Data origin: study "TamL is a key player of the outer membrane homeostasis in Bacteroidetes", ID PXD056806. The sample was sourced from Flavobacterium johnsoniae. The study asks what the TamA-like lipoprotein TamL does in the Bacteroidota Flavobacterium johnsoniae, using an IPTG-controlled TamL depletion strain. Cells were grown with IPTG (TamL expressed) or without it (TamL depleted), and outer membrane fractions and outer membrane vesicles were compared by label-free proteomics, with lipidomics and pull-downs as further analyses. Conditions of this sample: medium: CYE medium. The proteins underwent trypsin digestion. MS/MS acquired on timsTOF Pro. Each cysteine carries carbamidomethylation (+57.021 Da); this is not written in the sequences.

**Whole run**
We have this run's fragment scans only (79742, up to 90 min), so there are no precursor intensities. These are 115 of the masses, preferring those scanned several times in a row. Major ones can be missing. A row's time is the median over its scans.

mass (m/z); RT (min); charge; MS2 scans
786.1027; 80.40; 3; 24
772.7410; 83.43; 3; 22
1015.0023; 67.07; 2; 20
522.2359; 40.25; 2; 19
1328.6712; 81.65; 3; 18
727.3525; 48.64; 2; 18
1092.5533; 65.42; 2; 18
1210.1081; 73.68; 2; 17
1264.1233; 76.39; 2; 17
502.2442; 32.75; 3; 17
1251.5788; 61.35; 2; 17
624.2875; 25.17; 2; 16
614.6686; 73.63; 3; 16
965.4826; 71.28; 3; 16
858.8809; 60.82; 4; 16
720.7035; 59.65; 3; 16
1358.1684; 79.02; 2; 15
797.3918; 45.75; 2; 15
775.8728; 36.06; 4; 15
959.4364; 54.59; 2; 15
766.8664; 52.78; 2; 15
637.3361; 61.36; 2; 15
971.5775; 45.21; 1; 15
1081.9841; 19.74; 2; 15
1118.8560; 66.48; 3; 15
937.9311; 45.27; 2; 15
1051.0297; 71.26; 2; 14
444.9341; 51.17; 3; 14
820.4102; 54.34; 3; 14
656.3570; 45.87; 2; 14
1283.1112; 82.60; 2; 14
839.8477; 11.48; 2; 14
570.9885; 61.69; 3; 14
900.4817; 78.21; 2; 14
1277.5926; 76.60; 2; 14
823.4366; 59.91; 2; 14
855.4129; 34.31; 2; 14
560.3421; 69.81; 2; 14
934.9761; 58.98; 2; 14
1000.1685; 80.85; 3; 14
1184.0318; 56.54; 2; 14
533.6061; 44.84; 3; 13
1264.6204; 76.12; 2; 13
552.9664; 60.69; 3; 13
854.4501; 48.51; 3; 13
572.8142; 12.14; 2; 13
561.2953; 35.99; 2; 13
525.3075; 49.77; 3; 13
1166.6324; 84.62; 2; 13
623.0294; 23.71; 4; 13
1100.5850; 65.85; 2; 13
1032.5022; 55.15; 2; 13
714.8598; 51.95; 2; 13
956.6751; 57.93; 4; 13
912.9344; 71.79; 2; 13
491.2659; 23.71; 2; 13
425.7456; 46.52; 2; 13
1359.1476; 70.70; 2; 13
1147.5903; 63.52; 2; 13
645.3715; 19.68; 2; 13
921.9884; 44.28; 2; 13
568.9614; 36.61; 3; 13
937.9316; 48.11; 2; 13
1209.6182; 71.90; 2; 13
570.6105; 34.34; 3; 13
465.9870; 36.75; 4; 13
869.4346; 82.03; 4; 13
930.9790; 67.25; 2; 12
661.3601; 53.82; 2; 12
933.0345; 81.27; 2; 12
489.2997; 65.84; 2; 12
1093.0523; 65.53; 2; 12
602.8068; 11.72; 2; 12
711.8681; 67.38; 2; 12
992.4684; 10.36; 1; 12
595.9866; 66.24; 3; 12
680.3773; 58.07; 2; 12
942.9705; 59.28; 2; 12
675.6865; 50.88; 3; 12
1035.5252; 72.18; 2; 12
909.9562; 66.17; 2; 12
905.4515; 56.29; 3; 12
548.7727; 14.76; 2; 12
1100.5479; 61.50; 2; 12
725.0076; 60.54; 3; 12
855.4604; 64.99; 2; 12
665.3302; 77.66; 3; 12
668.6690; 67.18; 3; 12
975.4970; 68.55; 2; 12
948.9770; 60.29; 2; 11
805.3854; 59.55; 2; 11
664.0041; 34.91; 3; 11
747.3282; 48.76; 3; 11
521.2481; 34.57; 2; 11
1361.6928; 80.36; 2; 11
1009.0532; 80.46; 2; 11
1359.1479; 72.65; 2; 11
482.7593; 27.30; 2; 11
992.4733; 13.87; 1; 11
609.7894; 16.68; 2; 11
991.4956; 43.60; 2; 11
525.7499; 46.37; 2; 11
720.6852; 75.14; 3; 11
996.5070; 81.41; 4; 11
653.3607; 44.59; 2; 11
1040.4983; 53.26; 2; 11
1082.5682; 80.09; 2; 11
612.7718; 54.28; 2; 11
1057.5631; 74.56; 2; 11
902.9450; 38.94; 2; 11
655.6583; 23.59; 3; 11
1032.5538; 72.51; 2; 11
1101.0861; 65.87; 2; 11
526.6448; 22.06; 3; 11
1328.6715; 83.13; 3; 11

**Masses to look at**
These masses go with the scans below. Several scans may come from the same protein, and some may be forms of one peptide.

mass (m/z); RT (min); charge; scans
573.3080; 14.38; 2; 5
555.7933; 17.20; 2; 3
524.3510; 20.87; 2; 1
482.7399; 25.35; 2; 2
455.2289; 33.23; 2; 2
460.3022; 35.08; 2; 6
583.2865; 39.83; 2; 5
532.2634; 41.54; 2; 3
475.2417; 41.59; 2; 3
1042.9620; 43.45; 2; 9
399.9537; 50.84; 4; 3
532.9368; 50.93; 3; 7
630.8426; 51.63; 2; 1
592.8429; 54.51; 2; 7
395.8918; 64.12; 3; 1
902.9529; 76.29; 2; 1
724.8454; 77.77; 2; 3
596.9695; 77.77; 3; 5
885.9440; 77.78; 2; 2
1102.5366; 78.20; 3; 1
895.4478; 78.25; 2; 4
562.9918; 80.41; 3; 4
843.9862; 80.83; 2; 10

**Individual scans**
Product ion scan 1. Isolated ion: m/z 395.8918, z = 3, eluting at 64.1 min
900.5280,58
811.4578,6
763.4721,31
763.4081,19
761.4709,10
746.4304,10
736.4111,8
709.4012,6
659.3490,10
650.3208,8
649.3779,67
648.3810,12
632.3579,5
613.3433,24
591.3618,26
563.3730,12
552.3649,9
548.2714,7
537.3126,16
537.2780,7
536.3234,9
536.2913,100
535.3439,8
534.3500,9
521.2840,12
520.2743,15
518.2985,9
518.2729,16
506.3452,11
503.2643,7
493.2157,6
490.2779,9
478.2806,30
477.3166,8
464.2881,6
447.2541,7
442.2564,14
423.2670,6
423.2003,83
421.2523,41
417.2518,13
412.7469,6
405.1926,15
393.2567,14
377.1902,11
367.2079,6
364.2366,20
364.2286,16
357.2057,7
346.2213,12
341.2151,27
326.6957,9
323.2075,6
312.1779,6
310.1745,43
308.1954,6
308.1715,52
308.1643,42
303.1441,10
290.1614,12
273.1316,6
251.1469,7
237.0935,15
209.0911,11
Proposed peptides:
  N(deam)GIHIINLYK	95%
Explained peaks:
- int GIH, 308.17
- y2, 310.17
- int IHI, 364.24
- b4-H2O, 405.19
- b4, 423.20
- y3, 423.27
- y7-NH3++, 442.26
- int IHII, 477.32
- int HIIN, 478.28
- b5-H2O, 518.27
- b9++, 520.27
- b5, 536.29
- y4, 537.31
- b6, 649.38
- y6-NH3, 746.43
- b7, 763.41
- y6, 763.47
- y7, 900.53

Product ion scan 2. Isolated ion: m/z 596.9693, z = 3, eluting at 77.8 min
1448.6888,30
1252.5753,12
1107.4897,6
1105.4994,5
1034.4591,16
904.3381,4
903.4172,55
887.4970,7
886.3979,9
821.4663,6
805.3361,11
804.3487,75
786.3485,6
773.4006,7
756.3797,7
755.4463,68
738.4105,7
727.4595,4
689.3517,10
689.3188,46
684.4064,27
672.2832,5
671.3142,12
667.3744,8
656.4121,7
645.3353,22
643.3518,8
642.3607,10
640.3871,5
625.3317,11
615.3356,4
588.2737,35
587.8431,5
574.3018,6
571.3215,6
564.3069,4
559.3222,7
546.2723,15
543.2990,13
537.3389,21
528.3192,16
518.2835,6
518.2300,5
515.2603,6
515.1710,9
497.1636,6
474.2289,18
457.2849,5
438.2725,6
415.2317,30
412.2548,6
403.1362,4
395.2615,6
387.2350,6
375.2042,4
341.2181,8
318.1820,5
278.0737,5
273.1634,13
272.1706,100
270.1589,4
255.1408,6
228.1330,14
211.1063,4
Proposed peptides:
  LNIPVFAMVDTNSDPR	99%
Explained peaks:
- b2-NH3, 211.11
- b2, 228.13
- y2-NH3, 255.14
- y2, 272.17
- int VFA, 318.18
- b3, 341.22
- int PVFA, 415.23
- b4, 438.27
- y4, 474.23
- b5, 537.34
- int PVFAM, 546.27
- y5, 588.27
- a6, 656.41
- b6-NH3, 667.37
- y6-H2O, 671.31
- y6-NH3, 672.28
- b6, 684.41
- y6, 689.32
- b7-NH3, 738.41
- b7, 755.45
- y7-H2O, 786.35
- y7, 804.35
- y8-NH3, 886.40
- y8, 903.42
- y9, 1034.46
- y10, 1105.50
- y11, 1252.58
- y13, 1448.69

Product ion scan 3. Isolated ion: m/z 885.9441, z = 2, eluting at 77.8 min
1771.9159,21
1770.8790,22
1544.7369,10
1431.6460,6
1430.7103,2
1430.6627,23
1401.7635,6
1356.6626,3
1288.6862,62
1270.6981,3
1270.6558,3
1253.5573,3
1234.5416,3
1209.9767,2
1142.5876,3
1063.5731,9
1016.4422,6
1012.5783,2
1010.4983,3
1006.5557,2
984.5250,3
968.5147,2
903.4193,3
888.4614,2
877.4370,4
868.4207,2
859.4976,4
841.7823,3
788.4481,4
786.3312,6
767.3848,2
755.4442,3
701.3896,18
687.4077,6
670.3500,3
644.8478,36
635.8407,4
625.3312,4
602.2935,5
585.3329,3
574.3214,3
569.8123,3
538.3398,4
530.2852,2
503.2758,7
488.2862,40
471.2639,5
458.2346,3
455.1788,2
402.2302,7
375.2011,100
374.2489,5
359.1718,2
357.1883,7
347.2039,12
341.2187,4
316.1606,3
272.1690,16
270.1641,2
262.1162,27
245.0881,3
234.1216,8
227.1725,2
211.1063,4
Proposed peptides: unassigned

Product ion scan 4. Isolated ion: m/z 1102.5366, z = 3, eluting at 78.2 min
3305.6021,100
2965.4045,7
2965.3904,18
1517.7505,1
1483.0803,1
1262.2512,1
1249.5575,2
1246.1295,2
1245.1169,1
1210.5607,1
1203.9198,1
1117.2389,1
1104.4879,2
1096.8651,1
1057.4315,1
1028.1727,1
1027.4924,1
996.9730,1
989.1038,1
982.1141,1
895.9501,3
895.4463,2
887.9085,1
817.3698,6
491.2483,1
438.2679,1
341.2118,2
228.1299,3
Relative to scan 2, the neutral mass is about 1516.70 Da heavier. Shared peaks include that scan's b2, b3 and b4. Moved by the same mass: that scan's y13 to 2965.39 (y27 here).
Proposed peptides:
  LNIPVFAMVDTNSDPREVDYVIPANDDASK	60%
  other	40%
Explained peaks:
- b2, 228.13
- b3, 341.21
- b4, 438.27
- int DYVI, 491.25
- y8, 817.37
- precursor-NH3+++, 1096.87
- y22++, 1210.56
- b22++, 1245.12
- b14, 1517.75
- y27, 2965.39
- precursor, 3305.60

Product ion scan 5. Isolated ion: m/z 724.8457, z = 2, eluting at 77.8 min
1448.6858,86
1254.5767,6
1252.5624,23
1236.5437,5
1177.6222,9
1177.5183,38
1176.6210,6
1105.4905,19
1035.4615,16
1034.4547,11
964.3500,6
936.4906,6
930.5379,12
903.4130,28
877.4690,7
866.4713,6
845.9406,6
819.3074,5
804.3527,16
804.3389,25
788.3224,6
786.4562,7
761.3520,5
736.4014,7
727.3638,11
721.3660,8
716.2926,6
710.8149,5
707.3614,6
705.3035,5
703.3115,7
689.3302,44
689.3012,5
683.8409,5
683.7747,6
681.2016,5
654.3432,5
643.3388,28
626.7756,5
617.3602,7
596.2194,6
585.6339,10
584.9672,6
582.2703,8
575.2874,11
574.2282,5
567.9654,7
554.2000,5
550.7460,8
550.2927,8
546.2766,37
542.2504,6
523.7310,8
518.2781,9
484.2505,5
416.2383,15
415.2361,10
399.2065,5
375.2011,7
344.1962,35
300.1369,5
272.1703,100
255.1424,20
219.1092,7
Relative to scan 2, this peptide measures about 340.21 Da lighter. The peaks in common include that scan's y2, y6, y7, y8, y9, y10 and y11. Moved by the same mass: that scan's b6 to 344.20 (b3 here), b7 to 415.24 (b4 here).
Proposed peptides:
  PVFAMVDTNSDPR	99%
Explained peaks:
- y2-NH3, 255.14
- y2, 272.17
- b3, 344.20
- b4, 415.24
- a5, 518.28
- b5, 546.28
- y11++, 626.78
- y6, 689.33
- y7, 804.35
- y8, 903.41
- y9, 1034.45
- y10, 1105.49
- b11, 1177.52
- y11, 1252.56
- precursor, 1448.69

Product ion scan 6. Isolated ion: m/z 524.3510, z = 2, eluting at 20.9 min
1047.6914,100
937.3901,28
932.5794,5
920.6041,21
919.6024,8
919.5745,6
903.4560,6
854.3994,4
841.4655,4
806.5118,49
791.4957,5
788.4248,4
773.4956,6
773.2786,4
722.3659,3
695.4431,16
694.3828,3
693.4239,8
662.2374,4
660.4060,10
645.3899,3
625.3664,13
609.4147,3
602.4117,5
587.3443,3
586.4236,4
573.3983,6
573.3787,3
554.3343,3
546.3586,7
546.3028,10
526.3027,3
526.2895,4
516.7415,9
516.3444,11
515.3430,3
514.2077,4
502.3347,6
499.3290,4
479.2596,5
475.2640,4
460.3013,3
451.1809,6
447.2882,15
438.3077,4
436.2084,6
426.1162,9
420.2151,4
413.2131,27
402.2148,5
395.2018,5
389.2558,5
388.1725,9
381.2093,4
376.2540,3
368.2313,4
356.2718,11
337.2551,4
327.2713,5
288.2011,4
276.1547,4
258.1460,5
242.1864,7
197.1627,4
Proposed peptides:
  KILFVATKK	99%
Explained peaks:
- b2, 242.19
- a3, 327.27
- b3-H2O, 337.26
- y3, 376.25
- y4, 447.29
- y8++, 460.30
- b4, 502.33
- precursor-H2O++, 515.34
- y5, 546.36
- y6, 693.42
- b7, 773.50
- y7, 806.51
- y8, 919.60
- precursor, 1047.69

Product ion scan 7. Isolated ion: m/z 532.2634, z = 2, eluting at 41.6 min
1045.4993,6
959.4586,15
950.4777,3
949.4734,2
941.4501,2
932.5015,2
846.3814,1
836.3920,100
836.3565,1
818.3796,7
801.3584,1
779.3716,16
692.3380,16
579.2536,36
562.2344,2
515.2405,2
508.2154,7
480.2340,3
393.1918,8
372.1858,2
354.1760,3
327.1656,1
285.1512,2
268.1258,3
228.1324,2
Proposed peptides:
  NLGSIADMSR	99%
Explained peaks:
- b2, 228.13
- b3-NH3, 268.13
- b3, 285.15
- b4-H2O, 354.18
- b4, 372.19
- y3, 393.19
- y4, 508.22
- y5-NH3, 562.23
- y5, 579.25
- y6, 692.34
- y7, 779.37
- y8-H2O, 818.38
- y8, 836.39
- y9, 949.47

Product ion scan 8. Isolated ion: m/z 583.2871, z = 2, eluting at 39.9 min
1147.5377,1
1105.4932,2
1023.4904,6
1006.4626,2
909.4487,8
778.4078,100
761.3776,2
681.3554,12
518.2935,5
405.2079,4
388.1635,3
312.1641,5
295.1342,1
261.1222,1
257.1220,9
Proposed peptides:
  AANMPYITER	99%
Explained peaks:
- b3, 257.12
- int PY, 261.12
- b4, 388.16
- y3, 405.21
- y4, 518.29
- y5, 681.36
- y6, 778.41
- y7, 909.45
- y8-NH3, 1006.46
- y8, 1023.49

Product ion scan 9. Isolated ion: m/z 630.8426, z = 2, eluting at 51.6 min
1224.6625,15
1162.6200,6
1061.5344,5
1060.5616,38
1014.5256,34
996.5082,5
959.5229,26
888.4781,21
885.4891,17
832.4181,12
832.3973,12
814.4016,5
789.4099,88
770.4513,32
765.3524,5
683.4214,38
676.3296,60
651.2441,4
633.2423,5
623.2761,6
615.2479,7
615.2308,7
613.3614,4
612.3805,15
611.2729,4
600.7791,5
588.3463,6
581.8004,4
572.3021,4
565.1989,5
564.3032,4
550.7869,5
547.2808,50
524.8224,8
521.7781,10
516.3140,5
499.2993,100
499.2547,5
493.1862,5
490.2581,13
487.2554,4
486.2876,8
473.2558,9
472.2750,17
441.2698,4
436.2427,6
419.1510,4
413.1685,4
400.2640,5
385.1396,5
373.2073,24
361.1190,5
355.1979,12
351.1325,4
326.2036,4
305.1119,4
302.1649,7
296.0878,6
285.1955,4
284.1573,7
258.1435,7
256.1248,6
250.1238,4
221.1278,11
Proposed peptides:
  VTTAVIEGLSDR	99%
Explained peaks:
- int GLS, 258.14
- b3-H2O, 284.16
- b4-H2O, 355.20
- b4, 373.21
- b5, 472.28
- y4, 490.26
- y10-H2O++, 521.78
- y5, 547.28
- y11-H2O++, 572.30
- y6, 676.33
- y7, 789.41
- y8, 888.48
- y9, 959.52
- y10, 1060.56

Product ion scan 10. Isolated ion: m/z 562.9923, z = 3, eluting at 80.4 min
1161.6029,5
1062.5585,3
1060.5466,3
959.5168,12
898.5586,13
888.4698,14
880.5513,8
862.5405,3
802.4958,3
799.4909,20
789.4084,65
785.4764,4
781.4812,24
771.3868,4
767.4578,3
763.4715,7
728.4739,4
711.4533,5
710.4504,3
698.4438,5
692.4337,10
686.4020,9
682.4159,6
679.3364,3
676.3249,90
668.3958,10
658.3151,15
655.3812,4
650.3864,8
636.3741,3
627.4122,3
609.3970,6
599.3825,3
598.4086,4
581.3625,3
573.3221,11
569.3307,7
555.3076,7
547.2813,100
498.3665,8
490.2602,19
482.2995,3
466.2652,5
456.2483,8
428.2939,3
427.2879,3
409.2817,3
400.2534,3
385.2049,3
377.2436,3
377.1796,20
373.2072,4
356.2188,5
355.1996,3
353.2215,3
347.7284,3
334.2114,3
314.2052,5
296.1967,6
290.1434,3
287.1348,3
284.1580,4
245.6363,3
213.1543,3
Compared with scan 9, the neutral mass is about 426.28 Da heavier. Recurring here: that scan's y4, y5, y6, y7, y8, y9 and y10. Shifted by that mass: that scan's b4 to 799.49 (b8 here), b5 to 898.56 (b9 here).
Proposed peptides:
  ILSLVTTAVIEGLSDR	99%
Explained peaks:
- y4++, 245.64
- y2, 290.14
- b3-H2O, 296.20
- b3, 314.21
- int VTTA, 373.21
- y3, 377.18
- b4-H2O, 409.28
- b4, 427.29
- y4, 490.26
- y5, 547.28
- b6-H2O, 609.40
- b6, 627.41
- y6-H2O, 658.32
- y6, 676.32
- b7-H2O, 710.45
- y7-H2O, 771.39
- b8-H2O, 781.48
- y7, 789.41
- b8, 799.49
- b9-H2O, 880.55
- y8, 888.47
- b9, 898.56
- y9, 959.52
- y10, 1060.55
- y11, 1161.60

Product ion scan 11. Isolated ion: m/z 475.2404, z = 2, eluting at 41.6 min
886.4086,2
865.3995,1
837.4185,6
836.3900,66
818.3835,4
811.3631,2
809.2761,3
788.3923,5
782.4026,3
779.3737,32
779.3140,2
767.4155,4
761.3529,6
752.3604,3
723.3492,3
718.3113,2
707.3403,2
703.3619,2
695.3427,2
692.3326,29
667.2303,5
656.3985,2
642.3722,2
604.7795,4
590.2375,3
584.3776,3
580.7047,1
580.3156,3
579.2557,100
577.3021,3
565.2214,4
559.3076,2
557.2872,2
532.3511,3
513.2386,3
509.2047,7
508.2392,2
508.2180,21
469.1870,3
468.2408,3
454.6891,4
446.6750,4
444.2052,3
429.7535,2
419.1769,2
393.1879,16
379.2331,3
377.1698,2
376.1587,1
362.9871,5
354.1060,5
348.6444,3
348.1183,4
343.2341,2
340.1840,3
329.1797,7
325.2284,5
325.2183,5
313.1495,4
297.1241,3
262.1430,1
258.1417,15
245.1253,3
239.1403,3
Compared with scan 7, the neutral mass is about 114.05 Da lighter. Recurring here: that scan's y3, y4, y5, y6, y7 and y8. Shifted by that mass: scan 7's b4 to 258.14 (b3 here).
Proposed peptides:
  LGSIADMSR	99%
Explained peaks:
- y2-NH3, 245.13
- b3, 258.14
- int GSIA, 329.18
- y3-NH3, 376.16
- y3, 393.19
- y4, 508.22
- b6, 557.29
- y5, 579.26
- y6, 692.33
- y7-H2O, 761.35
- y7, 779.37
- y8-H2O, 818.38
- y8, 836.39

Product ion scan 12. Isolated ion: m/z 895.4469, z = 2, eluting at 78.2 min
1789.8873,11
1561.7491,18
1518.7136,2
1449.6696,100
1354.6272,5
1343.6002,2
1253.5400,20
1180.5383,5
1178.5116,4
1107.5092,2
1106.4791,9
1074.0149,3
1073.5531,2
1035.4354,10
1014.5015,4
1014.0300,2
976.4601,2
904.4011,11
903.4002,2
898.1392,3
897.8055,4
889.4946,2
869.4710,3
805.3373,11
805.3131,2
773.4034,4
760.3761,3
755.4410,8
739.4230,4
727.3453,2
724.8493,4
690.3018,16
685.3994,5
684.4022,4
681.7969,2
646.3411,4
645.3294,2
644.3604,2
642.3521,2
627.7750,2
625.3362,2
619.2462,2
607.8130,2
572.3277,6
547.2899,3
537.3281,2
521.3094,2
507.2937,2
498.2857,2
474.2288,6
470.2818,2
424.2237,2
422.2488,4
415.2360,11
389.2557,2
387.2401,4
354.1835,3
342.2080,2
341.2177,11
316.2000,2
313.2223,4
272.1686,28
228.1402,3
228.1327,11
Compared with scan 2, this peptide measures about 0.99 Da heavier. Shared peaks include scan 2's b2, b3, b6, b7, y2 and y4. Moved by the same mass: that scan's y6 to 690.30, y7 to 805.34, y8 to 904.40, y9 to 1035.44, y10 to 1106.48.
Proposed peptides:
  LNIPVFAMVDTN(deam)SDPR	98%
Explained peaks:
- b2, 228.13
- y2, 272.17
- a3, 313.22
- b3, 341.22
- y4, 474.23
- b6, 684.40
- y6, 690.30
- b7, 755.44
- y7, 805.34
- b8-NH3, 869.47
- y8, 904.40
- y9, 1035.44
- y10, 1106.48
- y11, 1253.54
- y13, 1449.67
- b14, 1518.71

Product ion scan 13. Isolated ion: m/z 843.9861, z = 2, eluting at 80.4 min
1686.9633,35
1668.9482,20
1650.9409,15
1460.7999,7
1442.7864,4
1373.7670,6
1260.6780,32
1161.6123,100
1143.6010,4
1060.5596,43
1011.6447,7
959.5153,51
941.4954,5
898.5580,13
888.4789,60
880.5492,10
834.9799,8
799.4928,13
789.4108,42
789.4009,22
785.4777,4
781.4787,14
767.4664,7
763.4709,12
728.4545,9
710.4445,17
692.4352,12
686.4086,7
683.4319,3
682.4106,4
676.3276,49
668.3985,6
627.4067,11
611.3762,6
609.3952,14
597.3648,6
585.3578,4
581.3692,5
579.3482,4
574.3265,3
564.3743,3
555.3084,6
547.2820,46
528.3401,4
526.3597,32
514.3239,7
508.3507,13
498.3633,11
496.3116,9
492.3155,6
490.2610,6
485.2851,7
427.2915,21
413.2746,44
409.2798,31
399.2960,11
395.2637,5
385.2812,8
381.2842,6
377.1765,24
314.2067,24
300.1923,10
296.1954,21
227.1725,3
The same neutral mass as scan 10, at another charge and at about the same time. Shared peaks include that scan's y4, y5, y6, y7, y8, y9, y10 and y11.
Proposed peptides:
  ILSLVTTAVIEGLSDR	99%
Explained peaks:
- b2, 227.17
- b3-H2O, 296.20
- int SLV, 300.19
- b3, 314.21
- y3, 377.18
- a4, 399.30
- b4-H2O, 409.28
- int LSLV, 413.27
- b4, 427.29
- y4, 490.26
- a5, 498.36
- b5-H2O, 508.35
- b5, 526.36
- y5, 547.28
- b6-H2O, 609.40
- b6, 627.41
- y6, 676.33
- b7-H2O, 710.44
- b7, 728.45
- b8-H2O, 781.48
- y7, 789.41
- b8, 799.49
- precursor-H2O++, 834.98
- b9-H2O, 880.55
- y8, 888.48
- b9, 898.56
- y9-H2O, 941.50
- y9, 959.52
- b10, 1011.64
- y10, 1060.56
- y11-H2O, 1143.60
- y11, 1161.61
- y12, 1260.68
- y13, 1373.77
- y14-H2O, 1442.79
- y14, 1460.80
- precursor, 1686.96

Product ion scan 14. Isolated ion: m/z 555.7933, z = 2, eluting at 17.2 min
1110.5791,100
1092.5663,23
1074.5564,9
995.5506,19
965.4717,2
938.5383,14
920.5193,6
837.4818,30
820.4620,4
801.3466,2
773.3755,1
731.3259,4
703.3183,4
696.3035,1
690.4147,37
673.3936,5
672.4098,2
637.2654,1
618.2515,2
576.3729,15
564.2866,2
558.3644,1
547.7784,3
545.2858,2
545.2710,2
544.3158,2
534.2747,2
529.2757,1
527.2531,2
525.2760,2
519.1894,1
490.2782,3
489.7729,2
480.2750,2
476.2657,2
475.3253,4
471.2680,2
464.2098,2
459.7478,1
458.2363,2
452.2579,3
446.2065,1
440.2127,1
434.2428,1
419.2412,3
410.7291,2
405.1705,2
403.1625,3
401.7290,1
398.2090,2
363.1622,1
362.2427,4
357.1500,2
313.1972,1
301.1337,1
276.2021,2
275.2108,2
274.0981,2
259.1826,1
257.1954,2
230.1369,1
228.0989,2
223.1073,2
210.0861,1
Proposed peptides:
  DGTFNTLSKK	99%
Explained peaks:
- y2-H2O, 257.20
- b3, 274.10
- y2, 275.21
- y3, 362.24
- b4-H2O, 403.16
- y7-NH3++, 410.73
- y7++, 419.24
- y4, 475.33
- y9-NH3++, 489.77
- y5-H2O, 558.36
- y5, 576.37
- b6-H2O, 618.25
- y6-H2O, 672.41
- y6-NH3, 673.39
- y6, 690.41
- b7-H2O, 731.33
- y7-NH3, 820.46
- y7, 837.48
- y8-H2O, 920.52
- y8, 938.54
- y9, 995.55
- precursor, 1110.58

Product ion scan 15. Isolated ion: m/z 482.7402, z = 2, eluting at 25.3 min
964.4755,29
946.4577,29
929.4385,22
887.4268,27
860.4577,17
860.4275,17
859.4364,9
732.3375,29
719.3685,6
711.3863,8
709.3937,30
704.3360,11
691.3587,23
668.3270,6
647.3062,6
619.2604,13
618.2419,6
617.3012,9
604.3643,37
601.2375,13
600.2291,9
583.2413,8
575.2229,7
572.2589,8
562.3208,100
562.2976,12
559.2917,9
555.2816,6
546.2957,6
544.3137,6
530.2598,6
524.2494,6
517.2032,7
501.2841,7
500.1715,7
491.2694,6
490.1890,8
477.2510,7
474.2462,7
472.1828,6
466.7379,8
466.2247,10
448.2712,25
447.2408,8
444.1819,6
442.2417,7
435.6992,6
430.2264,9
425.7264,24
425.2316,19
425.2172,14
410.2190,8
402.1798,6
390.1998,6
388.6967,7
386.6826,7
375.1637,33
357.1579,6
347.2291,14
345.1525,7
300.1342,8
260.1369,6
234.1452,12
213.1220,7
Proposed peptides:
  DGT(-h2o)FNTLSK	60%
  D(-h2o)GTFNTLSK	30%
Explained peaks (best match):
- y2, 234.15
- y3, 347.23
- int GT(-h2o)FN, 402.18
- y8++, 425.23
- y4, 448.27
- b5-NH3, 500.17
- b5, 517.20
- y5-H2O, 544.31
- y5, 562.32
- b6, 618.24
- y6, 709.39
- precursor, 964.48

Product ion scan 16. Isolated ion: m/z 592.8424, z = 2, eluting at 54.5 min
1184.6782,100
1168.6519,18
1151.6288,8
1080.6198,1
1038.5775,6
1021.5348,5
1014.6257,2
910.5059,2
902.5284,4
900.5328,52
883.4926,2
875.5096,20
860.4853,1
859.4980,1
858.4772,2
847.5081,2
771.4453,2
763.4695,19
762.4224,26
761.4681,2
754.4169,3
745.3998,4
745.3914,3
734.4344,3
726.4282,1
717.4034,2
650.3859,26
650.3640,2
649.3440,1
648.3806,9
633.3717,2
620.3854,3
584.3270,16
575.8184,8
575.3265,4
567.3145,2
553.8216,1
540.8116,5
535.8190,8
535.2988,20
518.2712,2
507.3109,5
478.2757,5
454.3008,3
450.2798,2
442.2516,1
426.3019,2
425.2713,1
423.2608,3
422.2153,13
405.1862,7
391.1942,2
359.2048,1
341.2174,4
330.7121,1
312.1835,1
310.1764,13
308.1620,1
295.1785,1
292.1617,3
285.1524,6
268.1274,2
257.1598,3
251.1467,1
Relative to scan 1, the neutral mass is about 0.98 Da lighter. Shared peaks include scan 1's y2, y3, y6 and y7. Moved by the same mass: scan 1's b4 to 422.22, b5 to 535.30, b6 to 648.38, b7 to 762.42.
Proposed peptides:
  NGIHIINLYK	99%
Explained peaks:
- a3, 257.16
- b3-NH3, 268.13
- b3, 285.15
- y2, 310.18
- int IIN, 341.22
- b4-NH3, 405.19
- b4, 422.22
- y3, 423.26
- y7-NH3++, 442.25
- int IINL, 454.30
- int HIIN, 478.28
- y8++, 507.31
- b5-NH3, 518.27
- b5, 535.30
- y9++, 535.82
- precursor-NH3++, 584.33
- a6, 620.39
- b6, 648.38
- y5, 650.39
- a7, 734.43
- b7-NH3, 745.40
- b7, 762.42
- y6, 763.47
- b8-NH3, 858.48
- b8, 875.51
- y7-NH3, 883.49
- y7, 900.53
- b9-NH3, 1021.53
- b9, 1038.58
- precursor, 1184.68

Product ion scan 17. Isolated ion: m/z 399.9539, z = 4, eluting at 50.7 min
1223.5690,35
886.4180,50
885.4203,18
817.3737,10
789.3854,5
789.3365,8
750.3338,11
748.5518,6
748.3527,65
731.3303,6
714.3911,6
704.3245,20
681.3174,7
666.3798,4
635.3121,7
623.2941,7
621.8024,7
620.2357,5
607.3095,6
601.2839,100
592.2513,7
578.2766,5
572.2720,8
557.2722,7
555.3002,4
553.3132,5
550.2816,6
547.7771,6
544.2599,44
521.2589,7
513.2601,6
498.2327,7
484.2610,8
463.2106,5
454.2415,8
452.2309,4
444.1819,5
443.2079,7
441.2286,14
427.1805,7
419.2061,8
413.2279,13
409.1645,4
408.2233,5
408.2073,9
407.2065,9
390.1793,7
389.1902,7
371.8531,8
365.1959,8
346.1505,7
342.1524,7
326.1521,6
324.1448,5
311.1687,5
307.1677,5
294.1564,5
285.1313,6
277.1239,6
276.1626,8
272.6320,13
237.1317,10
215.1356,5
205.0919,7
Proposed peptides:
  ELLEAGVHFGHMTR	99%
Explained peaks:
- a2, 215.14
- int VH, 237.13
- y4++, 272.63
- y2, 276.16
- int HF, 285.13
- int GVH, 294.16
- int HFG, 342.15
- y3-H2O, 389.19
- y3-NH3, 390.18
- y3, 407.21
- y7++, 443.21
- y12+++, 452.23
- y9++, 521.26
- y4, 544.26
- y10-H2O++, 547.78
- y5, 601.28
- y6-NH3, 731.33
- y6, 748.35
- y7, 885.42
- y11-H2O, 1223.57

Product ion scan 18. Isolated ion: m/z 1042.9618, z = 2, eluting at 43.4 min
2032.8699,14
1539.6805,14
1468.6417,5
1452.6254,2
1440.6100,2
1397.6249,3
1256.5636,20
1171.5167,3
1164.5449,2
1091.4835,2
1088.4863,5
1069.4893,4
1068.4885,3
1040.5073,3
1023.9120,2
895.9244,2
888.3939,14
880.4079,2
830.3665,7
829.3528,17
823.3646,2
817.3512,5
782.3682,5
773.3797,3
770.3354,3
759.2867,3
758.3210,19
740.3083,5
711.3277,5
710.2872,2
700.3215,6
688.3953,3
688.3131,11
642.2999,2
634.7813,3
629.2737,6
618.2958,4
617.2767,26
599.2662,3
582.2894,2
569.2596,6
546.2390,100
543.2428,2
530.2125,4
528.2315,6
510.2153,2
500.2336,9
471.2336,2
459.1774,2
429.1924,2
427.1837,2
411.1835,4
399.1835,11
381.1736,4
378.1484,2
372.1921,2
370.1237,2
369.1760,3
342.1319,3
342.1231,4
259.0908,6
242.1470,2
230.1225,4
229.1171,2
Proposed peptides:
  EVEAAEEAPAAEAEAAPATEE	99%
Explained peaks:
- b2, 229.12
- y2-H2O, 259.09
- int EAPA, 369.18
- y3, 378.15
- int PATE, 399.18
- b4-H2O, 411.18
- int EEAP, 427.18
- b4, 429.19
- b5, 500.23
- y5-H2O, 528.23
- y5, 546.24
- int PAAEAE, 569.26
- y6-H2O, 599.27
- y6, 617.28
- b6, 629.27
- y7, 688.31
- b7-H2O, 740.31
- b7, 758.32
- y8, 817.35
- b8, 829.35
- y9, 888.39
- b11, 1068.49
- y11, 1088.49
- y13, 1256.56
- b14, 1397.62
- b15, 1468.64
- b16, 1539.68

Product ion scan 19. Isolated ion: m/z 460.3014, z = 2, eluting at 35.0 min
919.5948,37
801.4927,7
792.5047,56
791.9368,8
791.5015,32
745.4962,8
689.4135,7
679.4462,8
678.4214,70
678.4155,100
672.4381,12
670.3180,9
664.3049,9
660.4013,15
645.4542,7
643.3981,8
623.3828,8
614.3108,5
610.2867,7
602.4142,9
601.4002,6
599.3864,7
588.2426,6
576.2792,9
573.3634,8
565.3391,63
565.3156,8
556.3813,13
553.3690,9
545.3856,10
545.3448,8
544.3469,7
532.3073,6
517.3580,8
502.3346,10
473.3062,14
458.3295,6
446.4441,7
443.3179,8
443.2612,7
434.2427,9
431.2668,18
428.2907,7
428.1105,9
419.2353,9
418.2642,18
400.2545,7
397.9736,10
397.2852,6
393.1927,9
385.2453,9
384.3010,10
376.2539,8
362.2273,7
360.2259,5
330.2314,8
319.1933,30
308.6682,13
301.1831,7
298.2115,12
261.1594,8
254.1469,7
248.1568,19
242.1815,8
Against scan 6, this peptide measures about 128.10 Da lighter. Recurring here: that scan's b2 and b4. Shifted by that mass: that scan's y3 to 248.16 (y2 here), y4 to 319.19 (y3 here), y5 to 418.26 (y4 here), y7 to 678.42 (y6 here), y8 to 791.50 (y7 here).
Proposed peptides:
  KILFVATK	99%
Explained peaks:
- b2, 242.18
- y2, 248.16
- y3-H2O, 301.18
- y3, 319.19
- int LFV, 360.23
- y4-H2O, 400.25
- y4, 418.26
- int ILFV, 473.31
- b4, 502.33
- y5, 565.34
- b5, 601.40
- y6-H2O, 660.40
- b6, 672.44
- y6, 678.42
- y7, 791.50
- precursor, 919.59

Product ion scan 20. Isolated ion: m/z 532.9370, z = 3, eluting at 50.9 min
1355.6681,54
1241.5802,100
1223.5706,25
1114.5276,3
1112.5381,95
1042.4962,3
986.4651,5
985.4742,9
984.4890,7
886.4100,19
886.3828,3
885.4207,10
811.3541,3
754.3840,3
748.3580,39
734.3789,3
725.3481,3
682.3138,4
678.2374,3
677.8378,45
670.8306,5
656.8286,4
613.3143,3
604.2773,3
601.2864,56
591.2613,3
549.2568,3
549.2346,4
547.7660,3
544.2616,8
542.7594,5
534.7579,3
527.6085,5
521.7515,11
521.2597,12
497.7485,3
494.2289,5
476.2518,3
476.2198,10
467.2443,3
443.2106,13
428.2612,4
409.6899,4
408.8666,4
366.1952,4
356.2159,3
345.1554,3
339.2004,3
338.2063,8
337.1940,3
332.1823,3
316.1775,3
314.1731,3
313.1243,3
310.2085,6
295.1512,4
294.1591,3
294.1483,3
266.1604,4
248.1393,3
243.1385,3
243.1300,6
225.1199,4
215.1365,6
The same neutral mass as scan 17, in a different charge state and at about the same time. Recurring here: scan 17's y4, y5, y6, y7, y7++ and y9++.
Proposed peptides:
  ELLEAGVHFGHMTR	99%
Explained peaks:
- a2, 215.14
- b2-H2O, 225.12
- b2, 243.13
- int LEA, 314.17
- b3-H2O, 338.21
- b3, 356.22
- y7++, 443.21
- b4-H2O, 467.24
- y9++, 521.26
- y4, 544.26
- y10-H2O++, 547.77
- y5, 601.29
- b6, 613.31
- y12++, 677.84
- y13++, 734.38
- y6, 748.36
- y7, 885.42
- y8, 984.49
- y10, 1112.54
- y11-H2O, 1223.57
- y11, 1241.58

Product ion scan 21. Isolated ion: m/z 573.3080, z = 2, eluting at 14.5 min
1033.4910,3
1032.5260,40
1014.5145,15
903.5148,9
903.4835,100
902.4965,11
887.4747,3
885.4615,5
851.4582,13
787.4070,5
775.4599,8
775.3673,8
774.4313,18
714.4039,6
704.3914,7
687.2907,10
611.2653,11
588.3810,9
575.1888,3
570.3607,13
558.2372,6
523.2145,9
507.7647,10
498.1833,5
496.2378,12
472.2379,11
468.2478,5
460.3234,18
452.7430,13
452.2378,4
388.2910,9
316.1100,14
Proposed peptides:
  IEEAN(deam)EALKK	98%
Explained peaks:
- y3, 388.29
- y8++, 452.24
- y9-H2O++, 507.76
- b5, 558.24
- y5-H2O, 570.36
- y5, 588.38
- b6, 687.29
- y7, 774.43
- y8-H2O, 885.46
- y8, 903.48
- y9-H2O, 1014.51
- y9, 1032.53

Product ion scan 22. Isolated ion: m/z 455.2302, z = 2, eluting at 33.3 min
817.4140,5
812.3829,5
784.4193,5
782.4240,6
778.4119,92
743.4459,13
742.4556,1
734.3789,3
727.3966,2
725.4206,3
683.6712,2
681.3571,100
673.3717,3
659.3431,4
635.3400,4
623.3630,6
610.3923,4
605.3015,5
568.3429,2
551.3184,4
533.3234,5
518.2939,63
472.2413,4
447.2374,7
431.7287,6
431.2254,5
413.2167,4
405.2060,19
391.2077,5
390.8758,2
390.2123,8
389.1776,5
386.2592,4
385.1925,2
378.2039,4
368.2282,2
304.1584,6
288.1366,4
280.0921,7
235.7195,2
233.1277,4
Against scan 8, this peptide measures about 256.11 Da lighter. Recurring here: scan 8's y3, y4, y5 and y6.
Proposed peptides:
  MPYITER	99%
Explained peaks:
- y2, 304.16
- int YIT, 378.20
- y3, 405.21
- y4, 518.29
- y5, 681.36
- y6, 778.41

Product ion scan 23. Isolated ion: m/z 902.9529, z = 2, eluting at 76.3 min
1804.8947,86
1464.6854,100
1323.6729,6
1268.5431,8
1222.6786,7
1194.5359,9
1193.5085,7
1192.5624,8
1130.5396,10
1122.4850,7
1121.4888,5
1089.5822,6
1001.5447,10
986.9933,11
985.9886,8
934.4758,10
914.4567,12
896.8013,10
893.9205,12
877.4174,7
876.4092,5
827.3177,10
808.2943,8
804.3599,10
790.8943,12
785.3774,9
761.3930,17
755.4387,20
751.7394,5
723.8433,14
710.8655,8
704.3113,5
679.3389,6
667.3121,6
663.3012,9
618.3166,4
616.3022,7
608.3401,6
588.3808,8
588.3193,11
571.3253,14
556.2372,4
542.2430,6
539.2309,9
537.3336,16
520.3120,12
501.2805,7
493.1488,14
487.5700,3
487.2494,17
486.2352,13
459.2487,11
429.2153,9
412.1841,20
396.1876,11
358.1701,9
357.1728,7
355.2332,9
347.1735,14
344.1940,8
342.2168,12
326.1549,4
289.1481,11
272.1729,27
Compared with scan 2, this peptide measures about 16.01 Da heavier. Recurring here: that scan's b5, b7, y2 and y7. Moved by the same mass: scan 2's y10 to 1121.49, y13 to 1464.69.
Proposed peptides:
  LNIPVFAM(ox)VDTNSDPR	90%
Explained peaks:
- y2, 272.17
- int PVF, 344.19
- b5-NH3, 520.31
- b5, 537.33
- y13-H2O++, 723.84
- b7, 755.44
- y7, 804.36
- b9, 1001.54
- y10, 1121.49
- y11, 1268.54
- y13, 1464.69
- precursor, 1804.89

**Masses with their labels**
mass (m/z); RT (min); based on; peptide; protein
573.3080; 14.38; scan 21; IEEAN(deam)EALKK; rpsB
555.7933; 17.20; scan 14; DGTFNTLSKK; rpsB
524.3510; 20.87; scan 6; KILFVATKK; rpsB
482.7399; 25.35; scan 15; DGT(-h2o)FNTLSK (site uncertain); rpsB
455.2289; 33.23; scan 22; MPYITER; rpsB
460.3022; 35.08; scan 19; KILFVATK; rpsB
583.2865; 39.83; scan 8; AANMPYITER; rpsB
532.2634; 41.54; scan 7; NLGSIADMSR; rpsB
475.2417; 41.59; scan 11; LGSIADMSR; rpsB
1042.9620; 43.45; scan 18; EVEAAEEAPAAEAEAAPATEE; rpsB
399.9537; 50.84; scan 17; ELLEAGVHFGHMTR; rpsB
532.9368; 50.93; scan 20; ELLEAGVHFGHMTR; rpsB
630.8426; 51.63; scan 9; VTTAVIEGLSDR; rpsB
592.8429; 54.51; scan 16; NGIHIINLYK; rpsB
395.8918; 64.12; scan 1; N(deam)GIHIINLYK; rpsB
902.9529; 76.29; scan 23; LNIPVFAM(ox)VDTNSDPR; rpsB
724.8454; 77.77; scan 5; PVFAMVDTNSDPR; rpsB
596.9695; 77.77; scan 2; LNIPVFAMVDTNSDPR; rpsB
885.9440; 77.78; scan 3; unknown; -
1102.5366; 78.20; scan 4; LNIPVFAMVDTNSDPREVDYVIPANDDASK (uncertain); rpsB, if the peptide is right
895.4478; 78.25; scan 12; LNIPVFAMVDTN(deam)SDPR; rpsB
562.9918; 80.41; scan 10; ILSLVTTAVIEGLSDR; rpsB
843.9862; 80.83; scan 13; ILSLVTTAVIEGLSDR; rpsB

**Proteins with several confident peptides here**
- Scans 1, 2, 5, 6, 7, 8, 9, 10, 11, 12, 13, 14, 15, 16, 17, 18, 19, 20, 21, 22 and 23: 16 peptides of Small ribosomal subunit protein uS2 (rpsB, A5FJG9). These scans cover residues 9-22, 37-46, 51-60, 67-75, 87-96, 124-133, 148-157, 180-195, 214-229 and 234-254 of its 254 residues. Scan 4 may belong here too.